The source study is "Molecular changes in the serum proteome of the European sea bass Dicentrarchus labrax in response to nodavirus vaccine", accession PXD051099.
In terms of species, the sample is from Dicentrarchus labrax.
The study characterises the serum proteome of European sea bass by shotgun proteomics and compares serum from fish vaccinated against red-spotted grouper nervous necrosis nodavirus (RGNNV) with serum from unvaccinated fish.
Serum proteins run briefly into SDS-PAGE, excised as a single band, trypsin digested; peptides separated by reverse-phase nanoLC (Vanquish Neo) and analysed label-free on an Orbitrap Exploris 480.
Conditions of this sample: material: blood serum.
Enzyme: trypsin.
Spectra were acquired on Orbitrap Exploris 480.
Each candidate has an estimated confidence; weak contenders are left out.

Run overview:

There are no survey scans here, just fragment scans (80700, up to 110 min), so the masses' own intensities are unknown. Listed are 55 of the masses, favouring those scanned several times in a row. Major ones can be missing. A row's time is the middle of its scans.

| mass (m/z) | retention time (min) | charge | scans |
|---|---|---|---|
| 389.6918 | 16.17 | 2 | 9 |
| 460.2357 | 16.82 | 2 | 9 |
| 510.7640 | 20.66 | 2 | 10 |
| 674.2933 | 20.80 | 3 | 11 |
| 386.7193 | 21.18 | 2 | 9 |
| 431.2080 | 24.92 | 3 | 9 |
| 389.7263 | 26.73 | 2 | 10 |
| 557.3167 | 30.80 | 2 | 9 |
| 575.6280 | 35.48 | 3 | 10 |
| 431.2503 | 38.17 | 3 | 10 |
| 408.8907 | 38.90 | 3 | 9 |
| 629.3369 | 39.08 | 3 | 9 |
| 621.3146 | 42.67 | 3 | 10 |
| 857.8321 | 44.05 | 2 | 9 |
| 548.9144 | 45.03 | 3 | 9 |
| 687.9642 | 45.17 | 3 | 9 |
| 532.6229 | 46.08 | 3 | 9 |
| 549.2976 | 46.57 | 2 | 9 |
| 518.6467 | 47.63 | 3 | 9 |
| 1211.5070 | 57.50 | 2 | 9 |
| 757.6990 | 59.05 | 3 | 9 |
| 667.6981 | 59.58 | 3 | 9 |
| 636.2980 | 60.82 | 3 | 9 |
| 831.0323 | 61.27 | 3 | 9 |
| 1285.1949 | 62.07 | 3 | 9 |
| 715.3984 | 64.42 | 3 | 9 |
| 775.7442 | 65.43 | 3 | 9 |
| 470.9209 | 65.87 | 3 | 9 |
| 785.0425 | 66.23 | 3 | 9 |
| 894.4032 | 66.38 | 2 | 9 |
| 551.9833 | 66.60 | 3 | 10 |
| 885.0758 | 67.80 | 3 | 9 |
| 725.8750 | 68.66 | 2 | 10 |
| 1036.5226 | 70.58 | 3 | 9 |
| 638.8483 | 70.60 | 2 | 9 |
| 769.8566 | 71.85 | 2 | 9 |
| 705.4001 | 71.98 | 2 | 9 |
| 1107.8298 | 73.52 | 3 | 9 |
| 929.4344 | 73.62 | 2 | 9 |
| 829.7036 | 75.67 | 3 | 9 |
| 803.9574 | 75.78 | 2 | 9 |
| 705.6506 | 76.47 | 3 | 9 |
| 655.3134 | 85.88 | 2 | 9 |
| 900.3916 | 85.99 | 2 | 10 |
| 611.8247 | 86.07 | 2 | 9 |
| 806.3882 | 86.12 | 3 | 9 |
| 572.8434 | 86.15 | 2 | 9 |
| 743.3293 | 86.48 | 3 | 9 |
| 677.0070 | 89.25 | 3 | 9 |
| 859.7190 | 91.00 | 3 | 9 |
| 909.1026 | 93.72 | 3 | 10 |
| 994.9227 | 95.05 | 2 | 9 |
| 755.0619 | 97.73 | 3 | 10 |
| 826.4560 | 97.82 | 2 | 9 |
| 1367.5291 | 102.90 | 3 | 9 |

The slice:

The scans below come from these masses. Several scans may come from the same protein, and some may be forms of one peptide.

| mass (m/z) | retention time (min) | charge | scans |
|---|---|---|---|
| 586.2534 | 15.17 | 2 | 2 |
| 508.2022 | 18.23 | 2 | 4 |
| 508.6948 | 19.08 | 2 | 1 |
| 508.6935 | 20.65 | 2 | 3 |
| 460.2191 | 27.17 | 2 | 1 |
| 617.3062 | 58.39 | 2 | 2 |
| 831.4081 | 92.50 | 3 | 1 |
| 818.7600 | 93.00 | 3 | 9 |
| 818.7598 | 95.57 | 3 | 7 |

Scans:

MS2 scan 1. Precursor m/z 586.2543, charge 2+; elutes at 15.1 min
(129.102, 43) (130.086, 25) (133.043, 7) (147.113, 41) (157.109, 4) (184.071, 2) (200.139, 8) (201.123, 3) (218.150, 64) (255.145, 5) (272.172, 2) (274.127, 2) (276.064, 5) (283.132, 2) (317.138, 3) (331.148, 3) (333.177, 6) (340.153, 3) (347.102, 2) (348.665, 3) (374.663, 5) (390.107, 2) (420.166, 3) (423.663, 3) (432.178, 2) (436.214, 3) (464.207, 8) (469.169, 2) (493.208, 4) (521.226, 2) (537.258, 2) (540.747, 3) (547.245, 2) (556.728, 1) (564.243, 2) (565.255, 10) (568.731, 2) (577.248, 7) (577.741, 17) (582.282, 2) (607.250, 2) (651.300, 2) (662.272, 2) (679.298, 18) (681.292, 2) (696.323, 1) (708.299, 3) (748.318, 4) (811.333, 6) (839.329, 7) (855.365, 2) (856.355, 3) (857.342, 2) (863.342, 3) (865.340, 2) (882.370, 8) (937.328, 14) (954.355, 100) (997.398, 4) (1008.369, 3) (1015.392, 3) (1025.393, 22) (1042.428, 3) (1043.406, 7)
Assignment: RC(cam)FTNC(cam)DAK 99%
Peak annotations: 129.10 [y1-H2O], 130.09 [y1-NH3], 133.04 [immonium C(cam)], 147.11 [y1], 200.14 [y2-H2O], 201.12 [y2-NH3], 218.15 [y2], 274.13 [b4-H2O^2], 276.06 [internal-C(cam)D], 283.13 [b4^2], 317.14 [b2], 331.15 [b5-H2O^2], 333.18 [y3], 340.15 [b5^2], 347.10 [internal-C(cam)DA], 390.11 [internal-NC(cam)D], 420.17 [b6^2], 436.21 [a3], 464.21 [b3], 469.17 [b7-NH3^2], 493.21 [y4], 537.26 [a4], 547.25 [b4-H2O], 565.26 [b4], 577.25 [parent-H2O^2], 577.74 [parent-NH3^2], 607.25 [y5], 651.30 [a5], 662.27 [b5-NH3], 679.30 [b5], 708.30 [y6], 811.33 [a6], 839.33 [b6], 855.37 [y7], 937.33 [b7-NH3], 954.36 [b7], 997.40 [a8], 1008.37 [b8-NH3], 1015.39 [y8], 1025.39 [b8]

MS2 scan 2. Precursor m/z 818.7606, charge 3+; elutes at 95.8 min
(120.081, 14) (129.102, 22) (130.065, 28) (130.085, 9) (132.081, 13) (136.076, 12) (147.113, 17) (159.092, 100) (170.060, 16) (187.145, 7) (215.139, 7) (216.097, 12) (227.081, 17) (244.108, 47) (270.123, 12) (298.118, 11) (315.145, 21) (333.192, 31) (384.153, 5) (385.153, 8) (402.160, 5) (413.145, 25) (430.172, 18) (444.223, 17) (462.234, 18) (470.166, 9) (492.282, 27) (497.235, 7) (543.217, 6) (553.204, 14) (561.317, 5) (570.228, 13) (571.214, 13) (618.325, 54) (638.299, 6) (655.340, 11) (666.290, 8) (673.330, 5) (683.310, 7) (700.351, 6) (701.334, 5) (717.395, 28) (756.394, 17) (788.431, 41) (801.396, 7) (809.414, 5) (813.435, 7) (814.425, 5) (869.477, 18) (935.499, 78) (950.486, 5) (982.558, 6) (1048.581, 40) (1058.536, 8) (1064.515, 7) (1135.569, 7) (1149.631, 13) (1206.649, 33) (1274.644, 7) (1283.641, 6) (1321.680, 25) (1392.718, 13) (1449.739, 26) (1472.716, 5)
Assignment: IKDDIDISTGLGDEILTYPFTK 90%
Peak annotations: 120.08 [immonium F], 129.10 [y1-H2O], 130.09 [y1-NH3], 136.08 [immonium Y], 147.11 [y1], 492.28 [y4], 655.34 [y5], 700.35 [b6], 756.39 [y6], 813.44 [b7], 869.48 [y7], 982.56 [y8], 1058.54 [b10], 1283.64 [y11], 1472.72 [b14]
Looks chimeric with: WGADGTIFAVGVEWK/2 at m/z 818.41, with 244.11 [b2], 315.15 [b3], 333.19 [y2], 430.17 [b4], 462.23 [y3], 618.33 [y5], 717.40 [y6], 788.43 [y7], 935.50 [y8], 1048.58 [y9], 1149.63 [y10], 1206.65 [y11], 1321.68 [y12], 1392.72 [y13], 1449.74 [y14]

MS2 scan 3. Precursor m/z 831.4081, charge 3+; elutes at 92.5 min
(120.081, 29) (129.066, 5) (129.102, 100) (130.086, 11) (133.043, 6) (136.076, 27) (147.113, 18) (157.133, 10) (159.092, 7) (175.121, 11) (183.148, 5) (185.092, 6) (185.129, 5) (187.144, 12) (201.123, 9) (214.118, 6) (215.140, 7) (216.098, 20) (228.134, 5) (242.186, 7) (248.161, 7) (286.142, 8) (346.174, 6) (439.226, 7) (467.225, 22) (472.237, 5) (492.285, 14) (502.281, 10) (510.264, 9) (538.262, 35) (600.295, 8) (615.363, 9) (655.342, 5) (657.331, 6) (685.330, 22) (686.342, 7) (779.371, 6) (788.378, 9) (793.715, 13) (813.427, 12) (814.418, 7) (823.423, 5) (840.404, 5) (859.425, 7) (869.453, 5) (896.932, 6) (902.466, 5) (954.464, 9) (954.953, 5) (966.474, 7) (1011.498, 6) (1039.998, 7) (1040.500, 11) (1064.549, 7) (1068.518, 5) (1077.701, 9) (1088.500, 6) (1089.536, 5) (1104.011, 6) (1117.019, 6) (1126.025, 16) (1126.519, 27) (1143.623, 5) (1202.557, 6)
Assignment: IKDDIDISTGLGDEILTYPFTK plus a calcium ion in place of two protons (+37.947 Da), site not determined 40%
Peak annotations: 120.08 [immonium F], 129.10 [y1-H2O], 130.09 [y1-NH3], 136.08 [immonium Y], 147.11 [y1], 228.13 [internal-GLG], 242.19 [b2], 248.16 [y2], 346.17 [internal-PFT], 472.24 [b4], 492.29 [y4], 655.34 [y5], 788.38 [y14-NH3^2], 793.72 [y21^3], 813.43 [b7], 840.40 [y15^2], 896.93 [y16^2], 954.46 [y17^2], 1040.50 [b19-H2O^2], 1068.52 [y19^2], 1117.02 [y20-H2O^2], 1126.03 [y20^2], 1126.52 [y20^2+i]

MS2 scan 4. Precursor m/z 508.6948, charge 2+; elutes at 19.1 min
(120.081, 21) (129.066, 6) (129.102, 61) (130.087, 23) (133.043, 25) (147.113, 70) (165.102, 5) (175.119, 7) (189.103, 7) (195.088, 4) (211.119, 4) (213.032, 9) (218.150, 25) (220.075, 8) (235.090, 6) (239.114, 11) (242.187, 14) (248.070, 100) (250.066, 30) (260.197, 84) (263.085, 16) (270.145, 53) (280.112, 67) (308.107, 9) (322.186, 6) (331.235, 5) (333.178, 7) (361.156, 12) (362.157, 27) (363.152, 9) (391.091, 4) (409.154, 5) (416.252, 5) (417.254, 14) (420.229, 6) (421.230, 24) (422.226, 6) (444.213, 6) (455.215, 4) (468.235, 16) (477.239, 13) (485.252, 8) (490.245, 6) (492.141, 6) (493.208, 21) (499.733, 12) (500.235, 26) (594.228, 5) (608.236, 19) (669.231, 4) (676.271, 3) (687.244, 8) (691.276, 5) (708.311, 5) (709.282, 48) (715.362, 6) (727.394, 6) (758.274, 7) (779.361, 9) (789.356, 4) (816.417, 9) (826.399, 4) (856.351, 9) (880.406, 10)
Against scan 1, this peptide measures about 155.12 Da lighter. Recurring here: that scan's y1, y2, y3 and y4.
Assignment: C(cam)FTN(deam)C(cam)DAK 99%
Peak annotations: 120.08 [immonium F], 129.10 [y1-H2O], 130.09 [y1-NH3], 133.04 [a1], 147.11 [y1], 218.15 [y2], 280.11 [a2], 308.11 [b2], 333.18 [y3], 391.09 [internal-N(deam)C(cam)D], 409.15 [b3], 492.14 [internal-TN(deam)C(cam)D], 493.21 [y4], 608.24 [y5], 691.28 [y6-H2O], 709.28 [y6], 856.35 [y7]

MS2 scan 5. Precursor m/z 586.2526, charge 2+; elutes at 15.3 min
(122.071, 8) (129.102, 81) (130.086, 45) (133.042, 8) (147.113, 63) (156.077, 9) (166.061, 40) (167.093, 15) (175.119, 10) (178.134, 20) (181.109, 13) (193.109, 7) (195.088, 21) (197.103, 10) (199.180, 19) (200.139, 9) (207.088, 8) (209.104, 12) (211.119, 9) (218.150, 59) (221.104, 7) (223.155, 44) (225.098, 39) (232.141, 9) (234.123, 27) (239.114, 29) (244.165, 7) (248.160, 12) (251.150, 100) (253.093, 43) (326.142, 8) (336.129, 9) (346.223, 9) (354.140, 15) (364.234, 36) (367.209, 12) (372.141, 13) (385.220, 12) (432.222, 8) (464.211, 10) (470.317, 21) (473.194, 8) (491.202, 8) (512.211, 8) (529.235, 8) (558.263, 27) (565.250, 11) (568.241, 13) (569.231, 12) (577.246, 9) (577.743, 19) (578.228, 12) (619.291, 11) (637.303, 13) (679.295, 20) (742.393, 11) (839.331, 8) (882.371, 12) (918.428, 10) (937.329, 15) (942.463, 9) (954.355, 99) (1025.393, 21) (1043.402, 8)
The same precursor as scan 1 and at about the same time. Recurring here: scan 1's b3, b4, b5, b6, b7, b8, y1 and y2.
Assignment: RC(cam)FTNC(cam)DAK 99%
Peak annotations: 129.10 [y1-H2O], 130.09 [y1-NH3], 133.04 [immonium C(cam)], 147.11 [y1], 200.14 [y2-H2O], 218.15 [y2], 464.21 [b3], 565.25 [b4], 577.25 [parent-H2O^2], 577.74 [parent-NH3^2], 679.30 [b5], 839.33 [b6], 937.33 [b7-NH3], 954.36 [b7], 1025.39 [b8]

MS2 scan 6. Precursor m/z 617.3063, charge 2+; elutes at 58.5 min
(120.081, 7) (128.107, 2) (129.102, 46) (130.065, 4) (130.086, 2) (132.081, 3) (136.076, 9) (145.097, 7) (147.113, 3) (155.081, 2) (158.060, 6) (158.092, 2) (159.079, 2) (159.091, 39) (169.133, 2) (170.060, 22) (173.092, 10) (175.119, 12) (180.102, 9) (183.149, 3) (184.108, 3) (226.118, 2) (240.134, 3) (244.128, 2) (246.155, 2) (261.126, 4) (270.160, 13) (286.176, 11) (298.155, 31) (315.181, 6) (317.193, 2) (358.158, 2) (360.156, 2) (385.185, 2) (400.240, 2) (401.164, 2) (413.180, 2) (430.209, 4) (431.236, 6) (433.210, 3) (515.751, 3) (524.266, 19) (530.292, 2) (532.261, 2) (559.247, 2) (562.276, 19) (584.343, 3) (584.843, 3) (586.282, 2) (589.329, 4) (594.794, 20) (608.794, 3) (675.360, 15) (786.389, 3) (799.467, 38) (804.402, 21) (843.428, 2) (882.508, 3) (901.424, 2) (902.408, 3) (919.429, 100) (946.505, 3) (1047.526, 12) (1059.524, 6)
Assignment: WKDEIMNAAR 99%
Peak annotations: 158.09 [y1-NH3], 159.09 [immonium W], 175.12 [y1], 244.13 [internal-KD], 246.16 [y2], 298.16 [b2-NH3], 315.18 [b2], 317.19 [y3], 358.16 [internal-DEI], 413.18 [b3-NH3], 430.21 [b3], 431.24 [y4], 515.75 [y9-NH3^2], 524.27 [y9^2], 559.25 [b4], 562.28 [y5], 608.79 [parent-NH3^2], 675.36 [y6], 786.39 [y7-H2O], 804.40 [y7], 901.42 [y8-H2O], 902.41 [y8-NH3], 919.43 [y8], 1047.53 [y9]

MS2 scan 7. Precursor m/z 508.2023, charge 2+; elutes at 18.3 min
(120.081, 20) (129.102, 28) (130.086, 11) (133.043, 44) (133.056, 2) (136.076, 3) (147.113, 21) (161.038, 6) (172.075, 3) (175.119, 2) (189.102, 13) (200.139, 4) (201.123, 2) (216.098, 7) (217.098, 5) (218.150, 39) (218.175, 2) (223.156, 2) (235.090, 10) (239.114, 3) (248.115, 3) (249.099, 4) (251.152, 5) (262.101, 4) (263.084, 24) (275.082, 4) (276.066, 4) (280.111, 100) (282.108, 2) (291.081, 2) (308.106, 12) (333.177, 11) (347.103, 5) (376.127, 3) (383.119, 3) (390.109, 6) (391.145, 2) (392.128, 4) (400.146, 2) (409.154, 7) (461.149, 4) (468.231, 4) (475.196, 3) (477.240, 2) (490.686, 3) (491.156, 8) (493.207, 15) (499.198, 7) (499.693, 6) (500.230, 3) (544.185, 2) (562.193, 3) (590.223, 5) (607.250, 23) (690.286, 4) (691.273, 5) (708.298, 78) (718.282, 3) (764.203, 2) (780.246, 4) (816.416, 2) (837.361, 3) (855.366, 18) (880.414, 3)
Against scan 4, this peptide measures about 0.99 Da lighter. Shared peaks include scan 4's b2, b3, y1, y2, y3 and y4. Moved by the same mass: that scan's y5 to 607.25, y6 to 708.30, y7 to 855.37.
Assignment: C(cam)FTNC(cam)DAK 99%
Peak annotations: 120.08 [immonium F], 129.10 [y1-H2O], 130.09 [y1-NH3], 133.04 [a1], 147.11 [y1], 200.14 [y2-H2O], 201.12 [y2-NH3], 216.10 [internal-TN], 218.15 [y2], 275.08 [internal-NC(cam)], 276.07 [internal-C(cam)D], 280.11 [a2], 308.11 [b2], 333.18 [y3], 347.10 [internal-C(cam)DA], 376.13 [internal-TNC(cam)], 390.11 [internal-NC(cam)D], 391.15 [b3-H2O], 409.15 [b3], 461.15 [internal-NC(cam)DA], 475.20 [y4-H2O], 491.16 [internal-TNC(cam)D], 493.21 [y4], 499.20 [parent-H2O^2], 499.69 [parent-NH3^2], 590.22 [y5-NH3], 607.25 [y5], 690.29 [y6-H2O], 691.27 [y6-NH3], 708.30 [y6], 780.25 [b6-H2O], 837.36 [y7-H2O], 855.37 [y7]

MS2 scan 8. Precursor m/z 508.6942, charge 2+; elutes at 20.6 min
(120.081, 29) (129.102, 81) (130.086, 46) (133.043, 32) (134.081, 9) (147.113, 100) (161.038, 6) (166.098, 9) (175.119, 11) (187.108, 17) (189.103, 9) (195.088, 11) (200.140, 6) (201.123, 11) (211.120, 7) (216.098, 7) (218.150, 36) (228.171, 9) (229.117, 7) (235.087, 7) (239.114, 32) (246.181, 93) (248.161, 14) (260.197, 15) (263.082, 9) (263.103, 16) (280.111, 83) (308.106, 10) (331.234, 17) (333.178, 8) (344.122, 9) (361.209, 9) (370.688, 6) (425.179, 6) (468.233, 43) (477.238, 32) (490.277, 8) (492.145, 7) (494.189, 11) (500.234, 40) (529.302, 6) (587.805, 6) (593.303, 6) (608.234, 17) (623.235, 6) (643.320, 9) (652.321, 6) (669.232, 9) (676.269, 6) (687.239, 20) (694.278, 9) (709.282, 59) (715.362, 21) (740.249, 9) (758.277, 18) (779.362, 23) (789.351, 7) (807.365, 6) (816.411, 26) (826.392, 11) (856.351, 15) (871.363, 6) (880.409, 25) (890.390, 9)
The same precursor as scan 4, but 2 min later. Shared peaks include that scan's b2, y1, y2, y3, y5, y6 and y7.
Assignment: C(cam)FTN(deam)C(cam)DAK 95%
Peak annotations: 120.08 [immonium F], 129.10 [y1-H2O], 130.09 [y1-NH3], 133.04 [a1], 147.11 [y1], 200.14 [y2-H2O], 201.12 [y2-NH3], 218.15 [y2], 280.11 [a2], 308.11 [b2], 333.18 [y3], 608.23 [y5], 709.28 [y6], 856.35 [y7]

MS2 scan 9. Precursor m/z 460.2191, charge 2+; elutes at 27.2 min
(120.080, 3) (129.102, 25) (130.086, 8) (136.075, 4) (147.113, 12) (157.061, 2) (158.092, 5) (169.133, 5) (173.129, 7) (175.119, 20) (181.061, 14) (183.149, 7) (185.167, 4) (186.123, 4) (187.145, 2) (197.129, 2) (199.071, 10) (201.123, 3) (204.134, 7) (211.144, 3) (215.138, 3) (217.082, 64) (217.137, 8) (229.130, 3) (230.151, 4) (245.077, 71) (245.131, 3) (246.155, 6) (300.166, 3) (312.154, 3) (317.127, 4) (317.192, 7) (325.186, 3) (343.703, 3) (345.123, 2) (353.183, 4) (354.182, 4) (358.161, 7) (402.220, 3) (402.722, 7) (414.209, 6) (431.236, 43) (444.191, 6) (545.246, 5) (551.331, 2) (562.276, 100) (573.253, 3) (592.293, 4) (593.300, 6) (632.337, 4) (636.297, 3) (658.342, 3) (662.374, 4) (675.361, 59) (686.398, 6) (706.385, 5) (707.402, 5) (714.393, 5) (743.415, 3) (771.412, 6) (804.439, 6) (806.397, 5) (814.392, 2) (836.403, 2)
Relative to scan 6, the neutral mass is about 314.17 Da lighter. Recurring here: that scan's y1, y2, y3, y4, y5 and y6. Moved by the same mass: that scan's b4 to 245.08 (b2 here).
Assignment: DEIMNAAR 95%
Peak annotations: 158.09 [y1-NH3], 175.12 [y1], 217.08 [a2], 217.14 [internal-IM-CO], 229.13 [y2-NH3], 245.08 [b2], 245.13 [internal-IM], 246.16 [y2], 300.17 [y3-NH3], 317.13 [internal-MNA], 317.19 [y3], 358.16 [b3], 414.21 [y4-NH3], 431.24 [y4], 545.25 [y5-NH3], 562.28 [y5], 675.36 [y6]

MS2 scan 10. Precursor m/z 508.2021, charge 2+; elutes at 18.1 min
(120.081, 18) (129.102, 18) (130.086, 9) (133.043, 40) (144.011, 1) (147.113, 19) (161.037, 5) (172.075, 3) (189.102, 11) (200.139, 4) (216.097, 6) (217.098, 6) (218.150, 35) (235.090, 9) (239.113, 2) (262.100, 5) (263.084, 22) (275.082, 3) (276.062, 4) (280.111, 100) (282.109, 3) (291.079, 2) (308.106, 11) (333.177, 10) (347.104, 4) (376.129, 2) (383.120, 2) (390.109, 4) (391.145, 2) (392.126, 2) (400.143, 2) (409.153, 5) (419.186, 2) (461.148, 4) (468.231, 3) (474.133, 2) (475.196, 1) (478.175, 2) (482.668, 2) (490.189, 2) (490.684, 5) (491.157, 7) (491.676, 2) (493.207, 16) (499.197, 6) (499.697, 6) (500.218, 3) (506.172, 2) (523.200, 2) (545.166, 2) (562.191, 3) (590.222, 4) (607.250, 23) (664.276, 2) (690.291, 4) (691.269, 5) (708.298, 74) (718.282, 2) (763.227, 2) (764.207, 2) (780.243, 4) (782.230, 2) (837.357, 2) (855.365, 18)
Same precursor as scan 7 and at about the same time. The peaks in common include scan 7's b3, y1, y2, y3, y4, y5, y6 and y7.
Assignment: C(cam)FTNC(cam)DAK 99%
Peak annotations: 120.08 [immonium F], 129.10 [y1-H2O], 130.09 [y1-NH3], 133.04 [a1], 147.11 [y1], 200.14 [y2-H2O], 216.10 [internal-TN], 218.15 [y2], 275.08 [internal-NC(cam)], 276.06 [internal-C(cam)D], 280.11 [a2], 308.11 [b2], 333.18 [y3], 347.10 [internal-C(cam)DA], 376.13 [internal-TNC(cam)], 390.11 [internal-NC(cam)D], 391.15 [b3-H2O], 409.15 [b3], 461.15 [internal-NC(cam)DA], 475.20 [y4-H2O], 491.16 [internal-TNC(cam)D], 493.21 [y4], 499.20 [parent-H2O^2], 499.70 [parent-H2O^2+i], 506.17 [b4-NH3], 523.20 [b4], 590.22 [y5-NH3], 607.25 [y5], 690.29 [y6-H2O], 691.27 [y6-NH3], 708.30 [y6], 780.24 [b6-H2O], 837.36 [y7-H2O], 855.37 [y7]

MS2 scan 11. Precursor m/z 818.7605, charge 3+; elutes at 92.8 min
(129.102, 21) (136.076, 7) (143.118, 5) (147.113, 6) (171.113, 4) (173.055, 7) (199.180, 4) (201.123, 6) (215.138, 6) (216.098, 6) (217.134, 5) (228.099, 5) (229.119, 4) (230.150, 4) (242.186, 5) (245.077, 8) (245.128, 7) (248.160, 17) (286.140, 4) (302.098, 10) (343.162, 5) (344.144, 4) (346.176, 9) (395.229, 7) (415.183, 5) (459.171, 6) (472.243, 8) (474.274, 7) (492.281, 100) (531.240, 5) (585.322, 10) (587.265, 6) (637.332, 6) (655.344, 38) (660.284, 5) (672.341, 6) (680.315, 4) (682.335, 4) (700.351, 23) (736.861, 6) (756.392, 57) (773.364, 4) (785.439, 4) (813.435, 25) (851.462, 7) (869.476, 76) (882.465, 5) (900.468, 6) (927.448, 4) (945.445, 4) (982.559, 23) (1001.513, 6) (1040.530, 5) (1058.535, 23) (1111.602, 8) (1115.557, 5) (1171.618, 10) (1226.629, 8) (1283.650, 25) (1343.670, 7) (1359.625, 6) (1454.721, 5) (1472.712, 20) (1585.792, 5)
The same precursor as scan 2, but 3 min earlier. Recurring here: scan 2's b14, y1, y4, y5, y6, y7, y8 and y11.
Assignment: IKDDIDISTGLGDEILTYPFTK 99%
Peak annotations: 129.10 [y1-H2O], 136.08 [immonium Y], 143.12 [internal-GL-CO], 147.11 [y1], 171.11 [internal-GL], 173.06 [internal-GD], 201.12 [internal-IS], 215.14 [internal-LT], 217.13 [internal-PF-CO], 229.12 [internal-DI], 230.15 [y2-H2O], 242.19 [b2], 245.08 [internal-DE], 245.13 [internal-PF], 248.16 [y2], 286.14 [internal-LGD], 302.10 [internal-GDE], 343.16 [internal-GLGD], 344.14 [internal-DDI], 346.18 [internal-PFT], 395.23 [y3], 415.18 [internal-LGDE], 459.17 [internal-DDID], 472.24 [b4], 474.27 [y4-H2O], 492.28 [y4], 585.32 [b5], 637.33 [y5-H2O], 655.34 [y5], 672.34 [b13^2], 682.34 [b6-H2O], 700.35 [b6], 736.86 [b14^2], 756.39 [y6], 785.44 [a7], 813.44 [b7], 851.46 [y7-H2O], 869.48 [y7], 900.47 [b8], 982.56 [y8], 1001.51 [b9], 1040.53 [b10-H2O], 1058.54 [b10], 1111.60 [y9], 1171.62 [b11], 1226.63 [y10], 1283.65 [y11], 1343.67 [b13], 1472.71 [b14], 1585.79 [b15]

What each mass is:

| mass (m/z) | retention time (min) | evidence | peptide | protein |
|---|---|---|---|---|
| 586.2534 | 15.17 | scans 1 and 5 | RC(cam)FTNC(cam)DAK | EGF-like domain-containing protein (A0A8C4H5Z3) |
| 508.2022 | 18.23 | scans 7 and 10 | C(cam)FTNC(cam)DAK | EGF-like domain-containing protein (A0A8C4H5Z3) |
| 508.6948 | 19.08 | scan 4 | C(cam)FTN(deam)C(cam)DAK | EGF-like domain-containing protein (A0A8C4H5Z3) |
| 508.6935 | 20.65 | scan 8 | C(cam)FTN(deam)C(cam)DAK | EGF-like domain-containing protein (A0A8C4H5Z3) |
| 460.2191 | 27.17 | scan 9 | DEIMNAAR | EGF-like domain-containing protein (A0A8C4H5Z3) |
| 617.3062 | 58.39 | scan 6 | WKDEIMNAAR | EGF-like domain-containing protein (A0A8C4H5Z3) |
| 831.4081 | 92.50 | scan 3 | IKDDIDISTGLGDEILTYPFTK with a calcium ion in place of two protons (+37.947 Da) (unlocalised) (only a guess) | EGF-like domain-containing protein (A0A8C4H5Z3), if the peptide is right |
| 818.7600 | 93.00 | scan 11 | IKDDIDISTGLGDEILTYPFTK | EGF-like domain-containing protein (A0A8C4H5Z3) |
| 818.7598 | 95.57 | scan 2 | IKDDIDISTGLGDEILTYPFTK | EGF-like domain-containing protein (A0A8C4H5Z3) |

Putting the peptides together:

- Scans 1, 2, 4, 5, 6, 7, 8, 9, 10 and 11: 5 peptides of EGF-like domain-containing protein (LOC127374539, A0A8C4H5Z3). These scans cover residues 369-387 and 395-416 of its 540 residues. Scan 3 may belong here too.